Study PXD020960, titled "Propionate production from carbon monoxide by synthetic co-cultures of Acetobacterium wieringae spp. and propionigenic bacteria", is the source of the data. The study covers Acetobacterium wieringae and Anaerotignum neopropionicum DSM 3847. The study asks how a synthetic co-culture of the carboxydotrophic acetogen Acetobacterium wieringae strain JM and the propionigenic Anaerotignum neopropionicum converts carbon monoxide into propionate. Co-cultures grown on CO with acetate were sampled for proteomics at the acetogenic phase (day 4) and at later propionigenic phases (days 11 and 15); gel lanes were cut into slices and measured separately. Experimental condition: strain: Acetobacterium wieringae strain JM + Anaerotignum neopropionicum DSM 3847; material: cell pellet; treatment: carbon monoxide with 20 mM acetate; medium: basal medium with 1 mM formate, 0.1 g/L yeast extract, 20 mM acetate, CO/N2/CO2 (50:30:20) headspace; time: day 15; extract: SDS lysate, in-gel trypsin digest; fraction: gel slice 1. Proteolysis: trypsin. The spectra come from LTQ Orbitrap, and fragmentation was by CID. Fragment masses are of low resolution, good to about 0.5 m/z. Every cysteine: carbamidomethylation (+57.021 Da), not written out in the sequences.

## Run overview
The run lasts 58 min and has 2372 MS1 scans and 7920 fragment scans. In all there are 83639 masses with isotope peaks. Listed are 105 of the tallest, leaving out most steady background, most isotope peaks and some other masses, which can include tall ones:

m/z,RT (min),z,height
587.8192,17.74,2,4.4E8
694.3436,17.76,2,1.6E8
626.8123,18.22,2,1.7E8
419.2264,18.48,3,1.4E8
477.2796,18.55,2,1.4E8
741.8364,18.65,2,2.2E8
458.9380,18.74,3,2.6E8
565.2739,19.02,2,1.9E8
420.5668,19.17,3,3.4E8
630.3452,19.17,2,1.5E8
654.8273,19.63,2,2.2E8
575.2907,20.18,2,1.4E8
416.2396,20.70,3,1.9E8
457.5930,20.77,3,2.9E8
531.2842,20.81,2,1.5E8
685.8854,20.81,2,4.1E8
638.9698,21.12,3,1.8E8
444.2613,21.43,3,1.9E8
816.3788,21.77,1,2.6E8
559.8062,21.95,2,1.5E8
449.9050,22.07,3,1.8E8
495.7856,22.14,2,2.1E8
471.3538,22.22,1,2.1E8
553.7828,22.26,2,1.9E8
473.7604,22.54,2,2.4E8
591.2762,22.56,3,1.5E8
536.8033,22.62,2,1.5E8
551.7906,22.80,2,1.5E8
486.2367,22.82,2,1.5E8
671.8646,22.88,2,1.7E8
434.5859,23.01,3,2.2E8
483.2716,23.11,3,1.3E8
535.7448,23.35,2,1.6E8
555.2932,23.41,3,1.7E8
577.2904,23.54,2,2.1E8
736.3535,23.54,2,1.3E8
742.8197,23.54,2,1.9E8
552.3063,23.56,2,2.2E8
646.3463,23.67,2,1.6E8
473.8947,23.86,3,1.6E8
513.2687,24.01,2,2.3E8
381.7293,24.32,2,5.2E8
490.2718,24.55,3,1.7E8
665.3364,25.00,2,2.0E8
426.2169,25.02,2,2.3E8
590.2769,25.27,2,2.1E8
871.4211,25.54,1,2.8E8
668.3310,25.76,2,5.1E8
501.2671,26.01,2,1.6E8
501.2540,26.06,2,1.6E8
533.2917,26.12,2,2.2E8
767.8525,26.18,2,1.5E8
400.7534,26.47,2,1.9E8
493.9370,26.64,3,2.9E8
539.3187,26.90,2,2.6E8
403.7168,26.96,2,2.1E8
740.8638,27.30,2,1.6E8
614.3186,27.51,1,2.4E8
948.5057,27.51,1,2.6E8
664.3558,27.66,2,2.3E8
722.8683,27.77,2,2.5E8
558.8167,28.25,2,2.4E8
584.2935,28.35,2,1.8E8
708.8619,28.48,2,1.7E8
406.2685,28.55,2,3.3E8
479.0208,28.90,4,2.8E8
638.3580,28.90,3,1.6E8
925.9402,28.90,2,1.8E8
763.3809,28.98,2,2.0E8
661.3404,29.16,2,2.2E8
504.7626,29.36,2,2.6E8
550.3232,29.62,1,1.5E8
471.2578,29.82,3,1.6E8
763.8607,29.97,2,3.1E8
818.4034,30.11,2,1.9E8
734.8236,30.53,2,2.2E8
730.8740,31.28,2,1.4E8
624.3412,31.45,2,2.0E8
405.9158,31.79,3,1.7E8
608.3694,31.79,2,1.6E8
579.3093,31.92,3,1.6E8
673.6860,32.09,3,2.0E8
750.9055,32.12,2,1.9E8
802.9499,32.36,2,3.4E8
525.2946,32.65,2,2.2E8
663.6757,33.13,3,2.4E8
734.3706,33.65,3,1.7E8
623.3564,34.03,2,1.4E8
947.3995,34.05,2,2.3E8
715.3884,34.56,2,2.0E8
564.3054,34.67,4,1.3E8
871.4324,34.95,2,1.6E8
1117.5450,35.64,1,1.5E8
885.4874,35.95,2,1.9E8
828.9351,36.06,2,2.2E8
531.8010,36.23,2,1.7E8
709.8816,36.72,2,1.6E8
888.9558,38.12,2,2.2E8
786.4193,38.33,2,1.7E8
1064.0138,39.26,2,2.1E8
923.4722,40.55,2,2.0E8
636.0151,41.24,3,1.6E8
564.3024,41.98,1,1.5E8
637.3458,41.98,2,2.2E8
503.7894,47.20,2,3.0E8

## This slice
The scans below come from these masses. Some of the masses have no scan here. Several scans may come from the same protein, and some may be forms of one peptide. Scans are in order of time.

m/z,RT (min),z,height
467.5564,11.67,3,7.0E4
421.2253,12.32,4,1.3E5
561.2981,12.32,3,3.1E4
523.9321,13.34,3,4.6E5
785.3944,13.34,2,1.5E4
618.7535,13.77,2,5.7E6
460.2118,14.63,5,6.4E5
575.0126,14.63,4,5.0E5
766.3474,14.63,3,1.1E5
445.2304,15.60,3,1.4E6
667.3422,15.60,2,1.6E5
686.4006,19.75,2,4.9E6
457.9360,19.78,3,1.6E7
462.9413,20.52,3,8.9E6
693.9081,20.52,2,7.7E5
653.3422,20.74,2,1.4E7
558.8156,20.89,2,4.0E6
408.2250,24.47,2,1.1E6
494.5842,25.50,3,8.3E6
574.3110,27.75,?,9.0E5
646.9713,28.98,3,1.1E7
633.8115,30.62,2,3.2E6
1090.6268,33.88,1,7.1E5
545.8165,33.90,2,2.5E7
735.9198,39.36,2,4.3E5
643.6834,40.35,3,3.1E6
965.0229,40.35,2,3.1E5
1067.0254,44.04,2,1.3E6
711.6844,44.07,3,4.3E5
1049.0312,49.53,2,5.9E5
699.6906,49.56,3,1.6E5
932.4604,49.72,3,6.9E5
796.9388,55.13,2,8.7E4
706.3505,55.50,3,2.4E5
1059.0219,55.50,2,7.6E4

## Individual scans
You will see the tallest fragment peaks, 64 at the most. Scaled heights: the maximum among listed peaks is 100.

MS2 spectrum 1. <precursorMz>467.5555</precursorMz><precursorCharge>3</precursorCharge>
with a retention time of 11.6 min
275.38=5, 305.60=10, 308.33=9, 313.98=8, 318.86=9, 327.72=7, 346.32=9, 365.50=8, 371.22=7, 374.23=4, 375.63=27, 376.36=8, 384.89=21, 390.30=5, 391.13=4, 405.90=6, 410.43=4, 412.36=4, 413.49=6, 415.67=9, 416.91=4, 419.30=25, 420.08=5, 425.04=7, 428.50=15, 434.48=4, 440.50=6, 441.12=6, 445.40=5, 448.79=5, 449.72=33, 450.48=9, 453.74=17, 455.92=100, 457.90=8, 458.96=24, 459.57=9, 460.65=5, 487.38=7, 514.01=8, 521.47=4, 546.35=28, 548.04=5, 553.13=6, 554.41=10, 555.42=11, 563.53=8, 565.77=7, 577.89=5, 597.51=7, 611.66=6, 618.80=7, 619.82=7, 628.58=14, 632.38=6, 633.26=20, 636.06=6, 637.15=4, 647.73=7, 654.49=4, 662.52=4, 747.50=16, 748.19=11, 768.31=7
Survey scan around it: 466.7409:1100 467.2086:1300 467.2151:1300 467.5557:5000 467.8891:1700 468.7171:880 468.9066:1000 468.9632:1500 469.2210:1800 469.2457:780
Assigned peaks: y3 at 346.32, y4 at 459.57, y5 at 546.35, y6 at 633.26, y7 at 747.50, b3 at 390.30, b4 at 553.13, b6 at 768.31, b6++ at 384.89, b7++ at 428.50, b7-H2O++ or b11+++ at 419.30
Best hit: HHDYTNSSLAQK
Conf.: almost certain
From: Glutamate synthase large subunit (gltB, A0A5D0WR39, Acetobacterium wieringae)

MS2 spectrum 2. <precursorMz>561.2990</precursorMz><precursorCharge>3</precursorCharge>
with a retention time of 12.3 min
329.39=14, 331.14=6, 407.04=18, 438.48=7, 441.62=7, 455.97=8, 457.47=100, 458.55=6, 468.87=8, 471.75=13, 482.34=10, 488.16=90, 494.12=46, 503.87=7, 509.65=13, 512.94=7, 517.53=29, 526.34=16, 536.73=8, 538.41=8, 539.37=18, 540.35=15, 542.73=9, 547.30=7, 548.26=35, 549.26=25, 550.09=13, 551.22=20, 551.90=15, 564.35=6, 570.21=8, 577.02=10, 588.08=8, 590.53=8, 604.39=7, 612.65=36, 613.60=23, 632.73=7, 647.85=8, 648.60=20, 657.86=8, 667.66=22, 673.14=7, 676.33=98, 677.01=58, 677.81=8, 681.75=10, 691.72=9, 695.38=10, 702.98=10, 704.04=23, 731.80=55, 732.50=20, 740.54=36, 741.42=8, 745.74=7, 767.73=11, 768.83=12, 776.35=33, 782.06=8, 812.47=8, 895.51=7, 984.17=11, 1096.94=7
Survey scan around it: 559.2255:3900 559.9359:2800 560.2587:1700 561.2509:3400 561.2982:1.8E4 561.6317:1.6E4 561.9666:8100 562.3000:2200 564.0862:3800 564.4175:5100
Assigned peaks: y4 at 457.47, y8 at 812.47, y8++ at 407.04, y9++ at 471.75, y11++ at 548.26, y12++ at 612.65, y13++ at 647.85, y14++ at 676.33, y15++ at 740.54, y15+++ at 494.12, y16++ at 776.35, b3 at 331.14, b16++ at 768.83, y4 iso1 at 458.55
Best hit: MAQGAKPGEGGQLPGRK
Conf.: almost certain
From: Glutamate synthase large subunit (gltB, A0A5D0WR39, Acetobacterium wieringae)

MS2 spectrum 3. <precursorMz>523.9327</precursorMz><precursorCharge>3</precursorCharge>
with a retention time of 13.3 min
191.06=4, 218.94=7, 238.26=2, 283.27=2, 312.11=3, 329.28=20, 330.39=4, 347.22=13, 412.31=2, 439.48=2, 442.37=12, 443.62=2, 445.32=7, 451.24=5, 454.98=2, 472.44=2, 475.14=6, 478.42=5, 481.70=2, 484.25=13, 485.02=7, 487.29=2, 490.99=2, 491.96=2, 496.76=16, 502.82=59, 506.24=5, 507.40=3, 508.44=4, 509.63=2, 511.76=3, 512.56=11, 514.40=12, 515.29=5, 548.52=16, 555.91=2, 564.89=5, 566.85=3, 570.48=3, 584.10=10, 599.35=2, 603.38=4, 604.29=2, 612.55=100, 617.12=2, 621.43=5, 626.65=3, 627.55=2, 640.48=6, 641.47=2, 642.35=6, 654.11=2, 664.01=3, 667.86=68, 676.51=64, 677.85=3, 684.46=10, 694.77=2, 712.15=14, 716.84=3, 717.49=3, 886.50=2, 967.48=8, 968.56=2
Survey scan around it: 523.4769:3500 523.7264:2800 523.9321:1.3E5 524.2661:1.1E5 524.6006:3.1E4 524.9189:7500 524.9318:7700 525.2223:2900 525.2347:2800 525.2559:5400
Assigned peaks: y3 at 329.28, y4 at 442.37, y5 at 570.48, y7 at 684.46, y10 at 967.48, y10++ at 484.25, y11++ at 548.52, y12++ at 584.10, y13++ at 612.55, y14++ at 676.51, y15++ at 712.15, b3 at 347.22, b6 at 603.38, b9 at 886.50, b12++ at 564.89, b13++ at 621.43, a2 at 191.06, b6 iso1 at 604.29, y10 iso1 at 968.56
Best hit: M[Oxidation]AQGAKPGEGGQLPGR
Conf.: almost certain
From: Glutamate synthase large subunit (gltB, A0A5D0WR39, Acetobacterium wieringae)

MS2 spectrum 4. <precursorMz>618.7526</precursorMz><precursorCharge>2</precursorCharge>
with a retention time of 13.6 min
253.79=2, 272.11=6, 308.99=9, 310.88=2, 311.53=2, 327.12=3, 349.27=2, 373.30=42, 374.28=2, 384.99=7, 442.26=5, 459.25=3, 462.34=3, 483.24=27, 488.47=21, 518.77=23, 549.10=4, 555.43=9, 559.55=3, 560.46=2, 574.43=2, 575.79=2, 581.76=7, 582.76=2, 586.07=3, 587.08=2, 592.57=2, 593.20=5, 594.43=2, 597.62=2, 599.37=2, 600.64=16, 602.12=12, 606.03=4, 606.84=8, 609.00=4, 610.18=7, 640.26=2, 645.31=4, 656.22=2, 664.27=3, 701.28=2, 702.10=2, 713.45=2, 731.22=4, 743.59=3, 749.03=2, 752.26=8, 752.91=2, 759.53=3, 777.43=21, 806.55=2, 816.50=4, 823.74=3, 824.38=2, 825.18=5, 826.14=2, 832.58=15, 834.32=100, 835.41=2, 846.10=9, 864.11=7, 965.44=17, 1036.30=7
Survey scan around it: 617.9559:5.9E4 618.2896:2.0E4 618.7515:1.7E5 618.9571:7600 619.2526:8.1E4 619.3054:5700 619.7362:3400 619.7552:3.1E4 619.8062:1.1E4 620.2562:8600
Assigned peaks: y5 at 664.27, y7 at 832.58, b2-H2O at 272.11
Best hit: CEDAPDTLCR
Conf.: about even
From: PocR ligand-binding domain-containing protein (LNN31_02380, A0ABY6HFK4, Acetobacterium wieringae), if the peptide is right

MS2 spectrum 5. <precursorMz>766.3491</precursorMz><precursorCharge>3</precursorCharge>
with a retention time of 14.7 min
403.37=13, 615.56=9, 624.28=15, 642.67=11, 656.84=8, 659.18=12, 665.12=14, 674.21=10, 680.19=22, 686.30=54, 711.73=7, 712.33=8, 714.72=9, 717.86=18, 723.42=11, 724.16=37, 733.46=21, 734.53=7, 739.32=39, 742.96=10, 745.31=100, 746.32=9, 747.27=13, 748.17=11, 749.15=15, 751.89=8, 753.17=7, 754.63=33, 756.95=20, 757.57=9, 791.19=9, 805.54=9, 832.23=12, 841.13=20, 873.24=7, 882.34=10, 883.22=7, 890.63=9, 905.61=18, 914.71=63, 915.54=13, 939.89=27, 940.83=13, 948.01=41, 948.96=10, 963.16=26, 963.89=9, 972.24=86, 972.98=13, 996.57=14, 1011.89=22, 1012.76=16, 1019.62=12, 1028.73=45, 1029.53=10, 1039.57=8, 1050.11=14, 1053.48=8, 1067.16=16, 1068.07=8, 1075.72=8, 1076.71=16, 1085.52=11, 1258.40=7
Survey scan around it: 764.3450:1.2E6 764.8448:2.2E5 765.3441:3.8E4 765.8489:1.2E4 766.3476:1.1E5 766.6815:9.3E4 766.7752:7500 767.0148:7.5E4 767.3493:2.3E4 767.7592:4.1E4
Assigned peaks: y7 at 805.54, y9 at 1039.57, y11++ at 624.28, y15++ at 841.13, y16++ at 914.71, y17++ at 972.24, y18++ at 1028.73, y18+++ at 686.30, y20+++ at 742.96, b12 at 1258.40, b14++ at 747.27, b17++ at 890.63, b18++ at 948.01, b19++ at 1011.89, y14-H2O++ at 751.89, b20-H2O++ at 1067.16, y3 or y7++ at 403.37, b20+++ or y19-H2O+++ at 717.86
Best hit: AGIIDM[Oxidation]CGTDHAPHSEADKQK
Conf.: almost certain
From: Dihydroorotase (pyrC, A0A1F2PFR4, Acetobacterium wieringae)

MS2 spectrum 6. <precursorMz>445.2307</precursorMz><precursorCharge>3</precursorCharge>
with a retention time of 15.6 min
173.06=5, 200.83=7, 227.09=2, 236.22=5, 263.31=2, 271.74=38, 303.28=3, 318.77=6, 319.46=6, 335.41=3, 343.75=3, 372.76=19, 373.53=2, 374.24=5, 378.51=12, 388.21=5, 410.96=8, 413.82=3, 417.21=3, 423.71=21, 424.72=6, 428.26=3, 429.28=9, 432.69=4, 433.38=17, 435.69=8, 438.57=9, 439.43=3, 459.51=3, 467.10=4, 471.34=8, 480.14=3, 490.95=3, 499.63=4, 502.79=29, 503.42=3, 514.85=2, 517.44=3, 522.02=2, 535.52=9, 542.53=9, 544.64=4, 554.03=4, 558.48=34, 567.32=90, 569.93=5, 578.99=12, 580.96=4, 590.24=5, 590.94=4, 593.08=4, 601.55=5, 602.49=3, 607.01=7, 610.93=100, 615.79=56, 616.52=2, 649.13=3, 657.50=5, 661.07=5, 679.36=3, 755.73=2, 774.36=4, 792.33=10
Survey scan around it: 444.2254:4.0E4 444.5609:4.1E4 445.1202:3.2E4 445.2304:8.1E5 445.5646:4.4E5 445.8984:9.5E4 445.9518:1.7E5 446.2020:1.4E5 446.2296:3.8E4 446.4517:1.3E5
Assigned peaks: y2 at 303.28, y3 at 374.24, y4 at 471.34, y5 at 542.53, y5++ at 271.74, y6 at 657.50, y7++ at 372.76, y8++ at 429.28, y9++ at 502.79, y10++ at 567.32, y11++ at 610.93, b5 at 590.24, b7 at 792.33, y10-H2O++ at 558.48
Best hit: LSEM[Oxidation]LSDAPAKR
Conf.: almost certain
From: Dihydroorotase (pyrC, A0A1F2PFR4, Acetobacterium wieringae)

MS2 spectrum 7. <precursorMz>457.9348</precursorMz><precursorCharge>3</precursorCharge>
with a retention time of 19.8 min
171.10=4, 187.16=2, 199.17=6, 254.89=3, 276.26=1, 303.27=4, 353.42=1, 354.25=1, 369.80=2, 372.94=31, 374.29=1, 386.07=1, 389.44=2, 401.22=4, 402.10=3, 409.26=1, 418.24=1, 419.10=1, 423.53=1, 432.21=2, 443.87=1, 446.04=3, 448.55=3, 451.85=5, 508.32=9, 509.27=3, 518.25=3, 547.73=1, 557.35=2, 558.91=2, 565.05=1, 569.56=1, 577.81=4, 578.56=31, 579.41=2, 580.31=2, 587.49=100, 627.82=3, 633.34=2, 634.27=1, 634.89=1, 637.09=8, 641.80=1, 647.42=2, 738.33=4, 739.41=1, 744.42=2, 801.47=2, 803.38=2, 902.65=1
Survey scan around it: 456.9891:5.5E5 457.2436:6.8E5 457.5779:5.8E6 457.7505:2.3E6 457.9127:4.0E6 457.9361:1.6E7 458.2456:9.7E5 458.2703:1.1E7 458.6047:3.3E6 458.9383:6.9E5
Assigned peaks: y2 at 303.27, y8++ at 451.85, y9++ at 508.32, y10++ at 558.91, y10+++ at 372.94, y11++ at 587.49, y12++ at 637.09, b2 at 199.17, y11-H2O++ at 578.56, y12-H2O++ at 627.82, a2 at 171.10
Best hit: VVGTIVGNEVTKR
Conf.: almost certain
From: Glutamate synthase large subunit (gltB, A0A5D0WR39, Acetobacterium wieringae)

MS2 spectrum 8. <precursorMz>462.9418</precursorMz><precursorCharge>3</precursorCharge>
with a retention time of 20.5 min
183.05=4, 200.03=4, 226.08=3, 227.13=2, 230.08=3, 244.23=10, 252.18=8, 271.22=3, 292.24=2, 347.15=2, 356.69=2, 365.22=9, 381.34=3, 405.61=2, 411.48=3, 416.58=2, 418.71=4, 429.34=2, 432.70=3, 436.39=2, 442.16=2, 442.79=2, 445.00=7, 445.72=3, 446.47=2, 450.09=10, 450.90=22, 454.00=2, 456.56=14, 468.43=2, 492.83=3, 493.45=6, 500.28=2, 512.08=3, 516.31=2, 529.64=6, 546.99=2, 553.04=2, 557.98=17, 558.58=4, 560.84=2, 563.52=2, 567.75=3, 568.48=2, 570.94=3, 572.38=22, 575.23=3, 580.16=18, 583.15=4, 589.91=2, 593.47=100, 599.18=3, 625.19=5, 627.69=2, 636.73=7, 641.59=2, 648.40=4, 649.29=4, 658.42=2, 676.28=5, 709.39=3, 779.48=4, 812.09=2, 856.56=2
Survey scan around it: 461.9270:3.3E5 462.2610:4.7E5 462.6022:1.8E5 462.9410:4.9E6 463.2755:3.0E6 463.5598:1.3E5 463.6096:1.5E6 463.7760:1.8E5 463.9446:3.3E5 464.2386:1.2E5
Assigned peaks: y2 at 244.23, y10++ at 568.48, b2 at 252.18, b3 at 365.22, b10++ at 572.38
Best hit: HNIPITKLPEPK
Conf.: almost certain
From: Glutamate synthase large subunit (gltB, A0A5D0WR39, Acetobacterium wieringae)

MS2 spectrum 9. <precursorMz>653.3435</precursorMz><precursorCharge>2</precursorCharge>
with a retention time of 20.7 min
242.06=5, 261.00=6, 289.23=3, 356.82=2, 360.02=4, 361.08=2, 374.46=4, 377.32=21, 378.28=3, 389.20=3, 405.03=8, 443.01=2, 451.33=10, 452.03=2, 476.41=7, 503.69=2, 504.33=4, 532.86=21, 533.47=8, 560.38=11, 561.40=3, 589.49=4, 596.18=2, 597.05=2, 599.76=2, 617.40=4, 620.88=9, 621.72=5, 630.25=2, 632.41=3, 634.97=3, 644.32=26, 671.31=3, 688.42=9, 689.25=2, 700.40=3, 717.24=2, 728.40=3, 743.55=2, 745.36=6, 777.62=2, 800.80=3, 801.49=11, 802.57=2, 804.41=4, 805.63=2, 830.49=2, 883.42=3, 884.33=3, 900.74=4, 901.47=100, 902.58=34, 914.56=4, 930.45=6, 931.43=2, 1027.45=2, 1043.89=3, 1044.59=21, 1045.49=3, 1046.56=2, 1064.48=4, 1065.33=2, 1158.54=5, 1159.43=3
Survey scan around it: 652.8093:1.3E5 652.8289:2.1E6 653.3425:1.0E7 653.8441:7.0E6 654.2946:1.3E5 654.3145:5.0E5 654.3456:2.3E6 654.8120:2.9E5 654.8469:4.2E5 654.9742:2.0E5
Assigned peaks: y4 at 389.20, y5 at 476.41, y8 at 804.41, y9 at 901.47, y9++ at 451.33, y10 at 1064.48, y10++ at 532.86, b3 at 242.06, b8 at 830.49, y9-H2O at 883.42, a4 at 377.32, p-H2O++ at 644.32, y9 iso1 at 902.58, y10 iso1 at 1065.33
Best hit: LGAYPSQLSGGQK
Conf.: almost certain
From: Methionine import ATP-binding protein MetN (metN_1, A0A136WHD5, Anaerotignum neopropionicum)

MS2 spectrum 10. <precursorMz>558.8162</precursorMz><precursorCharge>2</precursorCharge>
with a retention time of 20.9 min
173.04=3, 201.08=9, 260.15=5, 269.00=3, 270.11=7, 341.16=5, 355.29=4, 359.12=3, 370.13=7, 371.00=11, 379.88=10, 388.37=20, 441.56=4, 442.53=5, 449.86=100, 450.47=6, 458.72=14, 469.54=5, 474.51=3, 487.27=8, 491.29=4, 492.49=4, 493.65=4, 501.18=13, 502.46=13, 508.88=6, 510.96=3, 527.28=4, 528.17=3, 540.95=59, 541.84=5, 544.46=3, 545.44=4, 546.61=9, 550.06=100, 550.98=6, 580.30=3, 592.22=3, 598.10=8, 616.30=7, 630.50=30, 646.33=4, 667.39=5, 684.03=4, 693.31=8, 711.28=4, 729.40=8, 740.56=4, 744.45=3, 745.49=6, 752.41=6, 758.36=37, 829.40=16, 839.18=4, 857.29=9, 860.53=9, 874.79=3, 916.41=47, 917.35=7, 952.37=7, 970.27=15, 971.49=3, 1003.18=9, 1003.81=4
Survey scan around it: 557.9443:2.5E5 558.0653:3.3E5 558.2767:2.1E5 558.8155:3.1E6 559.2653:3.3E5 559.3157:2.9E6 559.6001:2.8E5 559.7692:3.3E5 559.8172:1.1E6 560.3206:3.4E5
Assigned peaks: y3 at 388.37, y4 at 501.18, y5 at 630.50, y6 at 758.36, y6++ at 379.88, y7 at 829.40, y8 at 916.41, y8++ at 458.72, y9 at 1003.18, y9++ at 502.46, b2 at 201.08, b4 at 359.12, b5 at 487.27, b6 at 616.30, b7 at 729.40, b8 at 857.29, b9 at 970.27, y3-H2O at 370.13, y8-H2O++ at 449.86, b3-H2O at 270.11, b4-H2O at 341.16, b6-H2O at 598.10, b7-H2O at 711.28, b9-H2O at 952.37, a2 at 173.04, p-H2O++ at 550.06, y8 iso1 at 917.35
Best hit: LSSAQEIQIK
Conf.: almost certain
From: Glutamate synthase large subunit (gltB, A0A5D0WR39, Acetobacterium wieringae)

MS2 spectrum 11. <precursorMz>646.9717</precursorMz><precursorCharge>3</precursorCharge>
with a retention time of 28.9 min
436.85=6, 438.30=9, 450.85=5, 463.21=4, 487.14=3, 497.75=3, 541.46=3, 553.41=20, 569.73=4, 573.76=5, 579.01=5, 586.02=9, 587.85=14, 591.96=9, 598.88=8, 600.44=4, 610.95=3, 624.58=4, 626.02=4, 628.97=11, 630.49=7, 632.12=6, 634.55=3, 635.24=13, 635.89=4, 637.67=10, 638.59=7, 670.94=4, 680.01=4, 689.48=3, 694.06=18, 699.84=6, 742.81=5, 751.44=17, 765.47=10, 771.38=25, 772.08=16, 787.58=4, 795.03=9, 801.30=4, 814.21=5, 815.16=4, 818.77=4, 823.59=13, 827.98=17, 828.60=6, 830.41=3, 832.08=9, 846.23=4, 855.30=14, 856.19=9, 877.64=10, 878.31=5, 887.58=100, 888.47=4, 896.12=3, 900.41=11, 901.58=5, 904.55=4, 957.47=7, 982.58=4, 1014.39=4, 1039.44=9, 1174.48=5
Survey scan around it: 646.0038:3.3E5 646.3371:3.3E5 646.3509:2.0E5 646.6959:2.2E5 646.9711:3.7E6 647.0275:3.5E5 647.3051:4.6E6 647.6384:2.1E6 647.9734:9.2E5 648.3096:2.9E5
Assigned peaks: y3 at 438.30, y4 at 553.41, y7 at 900.41, y14++ at 832.08, b9 at 1039.44, b12++ at 694.06, b13++ at 751.44, y15-H2O++ at 887.58, y5-NH3 or b11-H2O++ at 635.24, y7 iso1 at 901.58
Best hit: M[Oxidation]EVFGPYAQTFVDQYK
Conf.: less likely
From: Membrane protein insertase YidC (yidC, A0A136WHY7, Anaerotignum neopropionicum), if the peptide is right

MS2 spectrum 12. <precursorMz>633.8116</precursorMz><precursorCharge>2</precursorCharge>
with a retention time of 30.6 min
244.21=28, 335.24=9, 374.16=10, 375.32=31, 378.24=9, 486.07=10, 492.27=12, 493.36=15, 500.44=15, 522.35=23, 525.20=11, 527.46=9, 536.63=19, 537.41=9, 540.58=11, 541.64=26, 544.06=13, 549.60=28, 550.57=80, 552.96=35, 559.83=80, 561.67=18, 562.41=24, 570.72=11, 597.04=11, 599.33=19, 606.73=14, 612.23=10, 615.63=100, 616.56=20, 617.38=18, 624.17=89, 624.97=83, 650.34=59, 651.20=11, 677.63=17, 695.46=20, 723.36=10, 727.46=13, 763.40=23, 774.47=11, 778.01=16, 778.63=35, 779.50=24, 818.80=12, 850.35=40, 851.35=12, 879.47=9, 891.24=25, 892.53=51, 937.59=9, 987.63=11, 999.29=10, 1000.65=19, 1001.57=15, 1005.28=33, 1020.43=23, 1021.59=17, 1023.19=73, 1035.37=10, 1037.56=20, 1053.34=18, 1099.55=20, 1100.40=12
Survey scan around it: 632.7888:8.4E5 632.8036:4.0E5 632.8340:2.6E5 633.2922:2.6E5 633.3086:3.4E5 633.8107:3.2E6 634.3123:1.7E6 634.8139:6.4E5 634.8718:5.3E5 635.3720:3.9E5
Assigned peaks: y2 at 244.21, y3 at 375.32, y4 at 522.35, y6 at 650.34, y7 at 763.40, y8 at 850.35, y10 at 1035.37, b10 at 892.53, b7-H2O at 599.33, b9-H2O at 727.46, y6 iso1 at 651.20, y8 iso1 at 851.35
Best hit: GSSGQSLGAFMPK
Conf.: almost certain
From: Glutamate synthase large subunit (gltB, A0A5D0WR39, Acetobacterium wieringae)

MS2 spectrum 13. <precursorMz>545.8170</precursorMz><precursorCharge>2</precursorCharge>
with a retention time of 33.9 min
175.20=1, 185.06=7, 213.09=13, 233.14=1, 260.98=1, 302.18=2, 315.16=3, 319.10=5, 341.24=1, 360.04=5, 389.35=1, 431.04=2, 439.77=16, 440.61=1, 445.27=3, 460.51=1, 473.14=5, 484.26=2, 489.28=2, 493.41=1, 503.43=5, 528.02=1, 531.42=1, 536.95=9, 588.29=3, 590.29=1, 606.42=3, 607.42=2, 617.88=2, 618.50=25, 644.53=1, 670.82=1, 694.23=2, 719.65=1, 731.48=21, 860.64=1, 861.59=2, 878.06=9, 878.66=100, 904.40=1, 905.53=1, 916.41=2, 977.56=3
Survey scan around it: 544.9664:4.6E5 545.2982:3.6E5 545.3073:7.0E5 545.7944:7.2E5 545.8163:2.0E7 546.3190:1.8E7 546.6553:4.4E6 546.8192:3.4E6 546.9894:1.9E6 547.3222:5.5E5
Assigned peaks: y4 at 503.43, y5 at 618.50, y6 at 731.48, y7 at 878.66, y7++ at 439.77, y8 at 977.56, b2 at 213.09, b3 at 360.04, b4 at 473.14, b5 at 588.29, a2 at 185.06, a4 at 445.27, p-H2O++ at 536.95
Best hit: IVFIDNTLR
Conf.: almost certain
From: Twitching motility protein PilT (FXB42_14000, A0A5D0WIJ7, Acetobacterium wieringae)

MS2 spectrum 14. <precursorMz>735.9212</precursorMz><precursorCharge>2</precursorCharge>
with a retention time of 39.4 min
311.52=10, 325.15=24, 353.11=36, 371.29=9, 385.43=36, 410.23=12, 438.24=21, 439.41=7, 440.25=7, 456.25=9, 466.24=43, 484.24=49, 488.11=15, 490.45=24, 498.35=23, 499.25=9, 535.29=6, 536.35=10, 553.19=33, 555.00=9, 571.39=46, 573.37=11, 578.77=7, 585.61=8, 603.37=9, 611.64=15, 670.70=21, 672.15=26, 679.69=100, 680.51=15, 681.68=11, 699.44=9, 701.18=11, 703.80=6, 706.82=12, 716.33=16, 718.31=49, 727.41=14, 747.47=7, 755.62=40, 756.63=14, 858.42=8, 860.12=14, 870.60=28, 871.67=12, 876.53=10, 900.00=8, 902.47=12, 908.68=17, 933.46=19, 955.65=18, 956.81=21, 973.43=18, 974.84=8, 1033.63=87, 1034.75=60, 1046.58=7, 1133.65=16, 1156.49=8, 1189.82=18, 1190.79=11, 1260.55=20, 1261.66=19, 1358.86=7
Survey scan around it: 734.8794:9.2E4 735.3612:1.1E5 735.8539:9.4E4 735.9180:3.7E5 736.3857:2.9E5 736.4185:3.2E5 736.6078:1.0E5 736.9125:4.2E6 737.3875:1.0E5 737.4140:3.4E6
Assigned peaks: y3 at 385.43, y4 at 498.35, y5 at 611.64, y7 at 755.62, y8 at 870.60, y9 at 1033.63, y11 at 1189.82, y12 at 1260.55, y13++ at 679.69, b5 at 438.24, b7 at 716.33, b10 at 973.43, b10-H2O at 955.65, a5 at 410.23, a6 at 573.37, b5 iso1 at 439.41, y4 iso1 at 499.25, y7 iso1 at 756.63, y8 iso1 at 871.67, y9 iso1 at 1034.75, y11 iso1 at 1190.79, y12 iso1 at 1261.66
Best hit: IPAGVYDGSILPLR
Conf.: almost certain
From: Chaperone protein DnaJ (dnaJ, A0ABY6HJB6, Acetobacterium wieringae)

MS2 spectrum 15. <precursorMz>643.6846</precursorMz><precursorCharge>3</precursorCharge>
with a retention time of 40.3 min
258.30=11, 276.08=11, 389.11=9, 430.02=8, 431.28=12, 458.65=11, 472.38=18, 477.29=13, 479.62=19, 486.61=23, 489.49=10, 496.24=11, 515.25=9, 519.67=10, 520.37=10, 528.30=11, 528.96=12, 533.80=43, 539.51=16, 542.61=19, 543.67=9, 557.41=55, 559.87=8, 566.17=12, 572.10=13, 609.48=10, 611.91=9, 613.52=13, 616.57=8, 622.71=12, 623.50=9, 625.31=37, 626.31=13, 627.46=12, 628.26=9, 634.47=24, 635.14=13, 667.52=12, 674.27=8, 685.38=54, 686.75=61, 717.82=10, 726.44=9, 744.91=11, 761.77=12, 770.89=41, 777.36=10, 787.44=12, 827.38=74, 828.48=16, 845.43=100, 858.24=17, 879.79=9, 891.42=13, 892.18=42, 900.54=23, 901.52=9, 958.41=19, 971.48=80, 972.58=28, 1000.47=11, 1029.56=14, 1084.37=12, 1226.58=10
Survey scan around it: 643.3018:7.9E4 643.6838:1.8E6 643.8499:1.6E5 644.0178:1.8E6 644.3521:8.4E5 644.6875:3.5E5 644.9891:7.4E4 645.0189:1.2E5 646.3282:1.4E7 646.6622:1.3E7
Assigned peaks: y2 at 276.08, y3 at 389.11, y5 at 557.41, y6 at 685.38, y7 at 845.43, y9 at 1029.56, y9++ at 515.25, y10++ at 572.10, b6 at 674.27, b7 at 787.44, b8 at 900.54, b9 at 971.48, b9++ at 486.61, b12++ at 686.75, b14++ at 770.89, b15++ at 827.38, b16++ at 892.18, b5-NH3 at 528.30, b9-H2O++ at 477.29, b10-H2O++ at 533.80, b13-H2O++ at 726.44, b8 iso1 at 901.52, b9 iso1 at 972.58
Best hit: SKDLTELLALCQPALEK
Conf.: almost certain
From: Glutamate synthase large subunit (gltB, A0A5D0WR39, Acetobacterium wieringae)

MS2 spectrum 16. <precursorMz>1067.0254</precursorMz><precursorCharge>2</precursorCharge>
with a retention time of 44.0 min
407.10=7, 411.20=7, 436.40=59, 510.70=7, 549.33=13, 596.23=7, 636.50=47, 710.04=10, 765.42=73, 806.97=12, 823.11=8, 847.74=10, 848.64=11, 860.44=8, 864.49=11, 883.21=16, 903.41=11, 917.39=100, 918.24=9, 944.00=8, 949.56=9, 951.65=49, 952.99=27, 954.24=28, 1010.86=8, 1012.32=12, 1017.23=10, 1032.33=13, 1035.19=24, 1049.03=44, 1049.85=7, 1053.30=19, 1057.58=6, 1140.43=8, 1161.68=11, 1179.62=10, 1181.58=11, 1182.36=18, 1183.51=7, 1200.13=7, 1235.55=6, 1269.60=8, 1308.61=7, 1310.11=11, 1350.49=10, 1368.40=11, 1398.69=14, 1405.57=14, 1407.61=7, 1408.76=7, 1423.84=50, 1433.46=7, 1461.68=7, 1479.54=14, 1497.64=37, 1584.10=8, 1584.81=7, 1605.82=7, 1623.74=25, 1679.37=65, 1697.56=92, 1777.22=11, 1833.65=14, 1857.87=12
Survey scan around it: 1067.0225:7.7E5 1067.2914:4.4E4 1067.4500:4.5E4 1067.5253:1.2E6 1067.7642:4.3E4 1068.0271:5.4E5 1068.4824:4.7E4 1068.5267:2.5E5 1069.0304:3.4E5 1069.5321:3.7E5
Assigned peaks: y3 at 436.40, y4 at 549.33, y5 at 636.50, y6 at 765.42, y7 at 864.49, y8 at 951.65, y10 at 1179.62, y11 at 1308.61, y12 at 1423.84, y14 at 1623.74, y16 at 1833.65, y16++ at 917.39, y17++ at 952.99, b9 at 954.24, b10 at 1053.30, b11 at 1182.36, b12 at 1269.60, b14 at 1497.64, b15 at 1584.81, b16 at 1697.56, b17 at 1857.87, y10-H2O at 1161.68, y12-H2O at 1405.57, y14-H2O at 1605.82, y17-H2O++ at 944.00, b13-H2O at 1350.49, b14-H2O at 1479.54, b11 iso1 at 1183.51
Best hit: DLAPISIDEVESVESICTR
Conf.: almost certain
From: Glutamate synthase large subunit (gltB, A0A5D0WR39, Acetobacterium wieringae)

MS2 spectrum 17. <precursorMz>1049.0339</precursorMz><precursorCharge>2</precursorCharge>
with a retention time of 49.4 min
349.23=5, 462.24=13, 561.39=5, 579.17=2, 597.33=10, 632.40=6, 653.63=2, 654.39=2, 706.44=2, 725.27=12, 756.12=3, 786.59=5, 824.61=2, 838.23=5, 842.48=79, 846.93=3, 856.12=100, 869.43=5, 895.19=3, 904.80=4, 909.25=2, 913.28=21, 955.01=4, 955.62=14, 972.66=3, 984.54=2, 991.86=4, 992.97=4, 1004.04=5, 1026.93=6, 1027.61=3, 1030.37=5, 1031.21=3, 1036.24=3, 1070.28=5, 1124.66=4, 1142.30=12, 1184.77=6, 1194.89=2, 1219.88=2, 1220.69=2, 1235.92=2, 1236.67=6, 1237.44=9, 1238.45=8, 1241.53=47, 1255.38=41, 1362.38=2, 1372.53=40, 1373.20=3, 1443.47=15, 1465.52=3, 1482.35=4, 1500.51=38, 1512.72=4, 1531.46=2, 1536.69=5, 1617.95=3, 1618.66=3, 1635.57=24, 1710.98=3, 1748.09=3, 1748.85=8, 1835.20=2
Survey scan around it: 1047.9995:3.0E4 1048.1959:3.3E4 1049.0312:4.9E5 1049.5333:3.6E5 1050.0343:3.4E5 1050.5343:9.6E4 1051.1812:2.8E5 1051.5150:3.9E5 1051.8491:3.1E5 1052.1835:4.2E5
Assigned peaks: y3 at 349.23, y4 at 462.24, y5 at 561.39, y6 at 632.40, y8 at 842.48, y9 at 955.62, y12 at 1241.53, y13 at 1372.53, y14 at 1443.47, y15 at 1500.51, y17 at 1710.98, b6 at 597.33, b8 at 725.27, b10 at 913.28, b12 at 1142.30, b13 at 1255.38, b15 at 1465.52, b16 at 1536.69, b17 at 1635.57, b18 at 1748.85, b6-H2O at 579.17, b9-H2O at 838.23, b10-H2O at 895.19, b13-H2O at 1237.44, b17-NH3 at 1618.66, b9 or y17++ at 856.12
Best hit: DGVDPIGAMGNDIPLAVLSDK
Conf.: almost certain
From: Glutamate synthase large subunit (gltB, A0A5D0WR39, Acetobacterium wieringae)

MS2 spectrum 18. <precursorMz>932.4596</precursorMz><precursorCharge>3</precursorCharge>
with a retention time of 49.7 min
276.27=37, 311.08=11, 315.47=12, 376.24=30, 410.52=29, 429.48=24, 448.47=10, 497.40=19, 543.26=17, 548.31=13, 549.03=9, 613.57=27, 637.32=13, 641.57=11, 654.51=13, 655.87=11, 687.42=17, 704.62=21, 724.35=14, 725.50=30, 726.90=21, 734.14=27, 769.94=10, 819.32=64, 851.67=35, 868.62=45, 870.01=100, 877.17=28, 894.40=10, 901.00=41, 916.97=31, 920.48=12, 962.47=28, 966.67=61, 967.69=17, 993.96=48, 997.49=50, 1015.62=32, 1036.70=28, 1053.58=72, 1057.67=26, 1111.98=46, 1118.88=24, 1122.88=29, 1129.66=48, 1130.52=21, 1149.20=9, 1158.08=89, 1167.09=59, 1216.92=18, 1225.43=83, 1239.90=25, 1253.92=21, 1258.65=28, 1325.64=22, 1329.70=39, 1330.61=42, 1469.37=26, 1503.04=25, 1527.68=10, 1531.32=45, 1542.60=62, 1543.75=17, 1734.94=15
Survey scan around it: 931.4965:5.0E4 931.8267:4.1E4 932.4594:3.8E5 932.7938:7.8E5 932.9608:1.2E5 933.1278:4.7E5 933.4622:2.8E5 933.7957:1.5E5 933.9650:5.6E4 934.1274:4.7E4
Assigned peaks: y2 at 276.27, y4 at 448.47, y7 at 819.32, y7++ at 410.52, y8 at 966.67, y9 at 1129.66, y10 at 1258.65, y11 at 1329.70, y13 at 1542.60, y15++ at 870.01, b9 at 1057.67, b11 at 1253.92, b13++ at 734.14, b18++ at 1053.58, b21++ at 1225.43, y8 iso1 at 967.69, y9 iso1 at 1130.52, y13 iso1 at 1543.75
Best hit: LKDELNSEQPVNVAEYFEELTAEK
Conf.: highly likely
From: Magnesium transporter MgtE (CLNEO_26760, A0A136WBU0, Anaerotignum neopropionicum)

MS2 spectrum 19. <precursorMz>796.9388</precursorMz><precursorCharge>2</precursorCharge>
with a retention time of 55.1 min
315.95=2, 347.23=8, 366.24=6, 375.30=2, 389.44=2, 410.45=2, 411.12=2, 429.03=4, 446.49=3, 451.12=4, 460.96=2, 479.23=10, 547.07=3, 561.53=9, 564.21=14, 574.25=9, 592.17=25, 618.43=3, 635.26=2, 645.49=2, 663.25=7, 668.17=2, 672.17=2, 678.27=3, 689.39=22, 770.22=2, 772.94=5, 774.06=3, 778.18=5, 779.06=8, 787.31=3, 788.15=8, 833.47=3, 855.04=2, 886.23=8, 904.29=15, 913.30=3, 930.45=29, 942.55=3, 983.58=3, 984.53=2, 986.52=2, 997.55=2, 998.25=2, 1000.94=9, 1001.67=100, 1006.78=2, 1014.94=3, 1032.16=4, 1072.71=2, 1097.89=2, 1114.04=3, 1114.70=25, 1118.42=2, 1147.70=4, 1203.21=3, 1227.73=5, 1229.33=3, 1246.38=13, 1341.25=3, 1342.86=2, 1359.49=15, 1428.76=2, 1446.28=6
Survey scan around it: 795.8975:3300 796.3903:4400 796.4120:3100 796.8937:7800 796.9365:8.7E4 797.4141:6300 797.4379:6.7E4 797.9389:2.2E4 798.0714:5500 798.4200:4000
Assigned peaks: y3 at 347.23, y4 at 446.49, y5 at 561.53, y6 at 689.39, y8 at 930.45, y9 at 1001.67, y10 at 1114.70, y11 at 1227.73, b3 at 366.24, b4 at 479.23, b5 at 592.17, b6 at 663.25, b8 at 904.29, b10 at 1147.70, b11 at 1246.38, b12 at 1359.49, y9-H2O at 983.58, b5-H2O at 574.25, b13-H2O at 1428.76, a4 at 451.12, a5 at 564.21, a6 at 635.26, p-H2O++ at 788.15
Best hit: YSDLIAQIQDVLSK
Conf.: highly likely
From: 2,3-diketo-L-gulonate-binding periplasmic protein YiaO (yiaO_2, A0A136WDZ7, Anaerotignum neopropionicum)

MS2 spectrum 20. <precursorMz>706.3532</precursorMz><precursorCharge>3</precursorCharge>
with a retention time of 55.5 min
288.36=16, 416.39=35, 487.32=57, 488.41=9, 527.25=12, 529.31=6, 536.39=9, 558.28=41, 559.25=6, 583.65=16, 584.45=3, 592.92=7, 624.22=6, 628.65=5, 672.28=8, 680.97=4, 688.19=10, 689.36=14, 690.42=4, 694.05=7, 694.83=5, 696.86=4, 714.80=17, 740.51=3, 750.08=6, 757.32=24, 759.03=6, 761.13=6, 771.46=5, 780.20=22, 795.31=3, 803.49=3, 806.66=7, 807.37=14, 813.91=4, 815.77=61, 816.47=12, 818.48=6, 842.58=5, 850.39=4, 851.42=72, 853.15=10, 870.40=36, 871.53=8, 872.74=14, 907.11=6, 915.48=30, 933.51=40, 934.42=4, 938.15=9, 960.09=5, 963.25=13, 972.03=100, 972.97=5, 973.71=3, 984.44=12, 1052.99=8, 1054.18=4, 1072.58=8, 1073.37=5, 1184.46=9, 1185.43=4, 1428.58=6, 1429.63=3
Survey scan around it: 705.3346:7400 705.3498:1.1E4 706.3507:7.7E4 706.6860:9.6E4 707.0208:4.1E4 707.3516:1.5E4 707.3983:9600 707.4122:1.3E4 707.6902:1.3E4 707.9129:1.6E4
Assigned peaks: y2 at 288.36, y3 at 416.39, y4 at 487.32, y5 at 558.28, y6 at 689.36, y7 at 818.48, y8 at 933.51, y11++ at 624.22, y12++ at 680.97, y17++ at 938.15, b5 at 529.31, b7 at 757.32, b8 at 870.40, b9 at 984.44, b10++ at 536.39, b11 at 1184.46, b11++ at 592.92, b13 at 1428.58, b13++ at 714.80, b14++ at 780.20, b15++ at 815.77, b16++ at 851.42, b18++ at 972.03, b10-H2O++ at 527.25, b14-H2O++ at 771.46, b17++ or y8-H2O at 915.48, y4 iso1 at 488.41, y5 iso1 at 559.25, y6 iso1 at 690.42, b8 iso1 at 871.53, y8 iso1 at 934.42, b11 iso1 at 1185.43, b13 iso1 at 1429.63
Best hit: NQSAQDIINSIDEMAAQIR
Conf.: almost certain
From: Phosphoribosylformylglycinamidine synthase (FXB42_14265, A0A5D0WIR1, Acetobacterium wieringae)

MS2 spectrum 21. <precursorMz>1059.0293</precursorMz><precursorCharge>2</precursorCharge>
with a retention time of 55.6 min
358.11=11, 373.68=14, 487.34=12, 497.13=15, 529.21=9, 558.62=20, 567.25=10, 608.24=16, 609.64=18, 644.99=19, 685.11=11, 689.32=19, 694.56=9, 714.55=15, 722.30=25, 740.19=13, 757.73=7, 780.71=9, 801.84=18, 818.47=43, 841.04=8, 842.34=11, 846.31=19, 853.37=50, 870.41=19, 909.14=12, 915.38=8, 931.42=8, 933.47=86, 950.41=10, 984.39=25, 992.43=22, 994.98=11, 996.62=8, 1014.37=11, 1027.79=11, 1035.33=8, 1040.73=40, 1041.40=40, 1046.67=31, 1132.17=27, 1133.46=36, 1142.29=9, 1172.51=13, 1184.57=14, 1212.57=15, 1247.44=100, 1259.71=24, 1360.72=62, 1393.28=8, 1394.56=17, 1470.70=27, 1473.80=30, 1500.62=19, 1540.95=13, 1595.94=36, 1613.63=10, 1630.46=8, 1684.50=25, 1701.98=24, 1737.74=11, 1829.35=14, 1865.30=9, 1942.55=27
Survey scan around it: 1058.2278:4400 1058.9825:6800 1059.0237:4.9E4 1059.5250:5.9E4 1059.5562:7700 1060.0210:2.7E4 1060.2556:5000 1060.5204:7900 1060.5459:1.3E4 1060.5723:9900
The same neutral mass as scan 20, at another charge and at about the same time. Recurring here: that scan's b5, b8, b9, b11, y4, y6, y7 and y8.
Assigned peaks: y4 at 487.34, y6 at 689.32, y7 at 818.47, y8 at 933.47, y9 at 1046.67, y10 at 1133.46, y10++ at 567.25, y11 at 1247.44, y12 at 1360.72, y13 at 1473.80, b5 at 529.21, b8 at 870.41, b9 at 984.39, b11 at 1184.57, b16 at 1701.98, y8-H2O at 915.38, b7-NH3 at 740.19, b8-NH3 at 853.37, b15-NH3 at 1613.63, a8 at 842.34
Best hit: NQSAQDIINSIDEMAAQIR
Conf.: highly likely
From: Phosphoribosylformylglycinamidine synthase (FXB42_14265, A0A5D0WIR1, Acetobacterium wieringae)

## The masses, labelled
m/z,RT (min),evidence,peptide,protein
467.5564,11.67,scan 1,HHDYTNSSLAQK,gltB
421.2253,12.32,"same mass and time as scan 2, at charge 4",MAQGAKPGEGGQLPGRK,gltB
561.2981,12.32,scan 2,MAQGAKPGEGGQLPGRK,gltB
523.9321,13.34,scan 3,M[Oxidation]AQGAKPGEGGQLPGR,gltB
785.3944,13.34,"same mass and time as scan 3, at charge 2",M[Oxidation]AQGAKPGEGGQLPGR,gltB
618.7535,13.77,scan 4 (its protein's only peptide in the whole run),CEDAPDTLCR (only a guess),"PocR ligand-binding domain-containing protein (A0ABY6HFK4), if the peptide is right (rests on one peptide)"
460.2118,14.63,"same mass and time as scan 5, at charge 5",AGIIDM[Oxidation]CGTDHAPHSEADKQK,pyrC
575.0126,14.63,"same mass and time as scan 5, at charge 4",AGIIDM[Oxidation]CGTDHAPHSEADKQK,pyrC
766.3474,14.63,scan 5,AGIIDM[Oxidation]CGTDHAPHSEADKQK,pyrC
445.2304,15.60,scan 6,LSEM[Oxidation]LSDAPAKR,pyrC
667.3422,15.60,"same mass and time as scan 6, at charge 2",LSEM[Oxidation]LSDAPAKR,pyrC
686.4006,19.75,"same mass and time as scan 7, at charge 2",VVGTIVGNEVTKR,gltB
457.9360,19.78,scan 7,VVGTIVGNEVTKR,gltB
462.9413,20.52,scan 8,HNIPITKLPEPK,gltB
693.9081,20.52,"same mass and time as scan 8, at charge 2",HNIPITKLPEPK,gltB
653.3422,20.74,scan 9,LGAYPSQLSGGQK,Methionine import ATP-binding protein MetN (A0A136WHD5)
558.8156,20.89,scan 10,LSSAQEIQIK,gltB
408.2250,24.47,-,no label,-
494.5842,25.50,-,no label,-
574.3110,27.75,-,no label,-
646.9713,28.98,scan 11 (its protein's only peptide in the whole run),M[Oxidation]EVFGPYAQTFVDQYK (only a guess),"yidC, if the peptide is right (rests on one peptide)"
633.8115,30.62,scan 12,GSSGQSLGAFMPK,gltB
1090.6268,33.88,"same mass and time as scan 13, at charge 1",IVFIDNTLR,Twitching motility protein PilT (A0A5D0WIJ7)
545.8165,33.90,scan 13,IVFIDNTLR,Twitching motility protein PilT (A0A5D0WIJ7)
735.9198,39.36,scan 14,IPAGVYDGSILPLR,dnaJ
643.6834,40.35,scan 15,SKDLTELLALCQPALEK,gltB
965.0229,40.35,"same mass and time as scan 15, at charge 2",SKDLTELLALCQPALEK,gltB
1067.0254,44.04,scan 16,DLAPISIDEVESVESICTR,gltB
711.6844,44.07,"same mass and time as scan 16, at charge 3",DLAPISIDEVESVESICTR,gltB
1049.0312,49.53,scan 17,DGVDPIGAMGNDIPLAVLSDK,gltB
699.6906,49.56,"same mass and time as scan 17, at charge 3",DGVDPIGAMGNDIPLAVLSDK,gltB
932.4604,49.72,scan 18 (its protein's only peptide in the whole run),LKDELNSEQPVNVAEYFEELTAEK,Magnesium transporter MgtE (A0A136WBU0) (rests on one peptide)
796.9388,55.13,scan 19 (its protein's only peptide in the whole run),YSDLIAQIQDVLSK,"2,3-diketo-L-gulonate-binding periplasmic protein YiaO (A0A136WDZ7) (rests on one peptide)"
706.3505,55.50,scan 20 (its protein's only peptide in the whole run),NQSAQDIINSIDEMAAQIR,Phosphoribosylformylglycinamidine synthase (A0A5D0WIR1) (rests on one peptide)
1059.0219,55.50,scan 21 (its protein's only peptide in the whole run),NQSAQDIINSIDEMAAQIR,Phosphoribosylformylglycinamidine synthase (A0A5D0WIR1) (rests on one peptide)

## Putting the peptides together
- Scans 1, 2, 3, 7, 8, 10, 12, 15, 16 and 17: 10 peptides of Glutamate synthase large subunit (gltB, A0A5D0WR39, Acetobacterium wieringae). These scans cover residues 446-457, 491-511, 860-878, 948-974, 1238-1254, 1270-1282, 1299-1311 and 1460-1471 of its 1529 residues.
- Scans 5 and 6: 2 peptides of Dihydroorotase (pyrC, A0A1F2PFR4, Acetobacterium wieringae). These scans cover residues 262-282 and 311-322 of its 390 residues.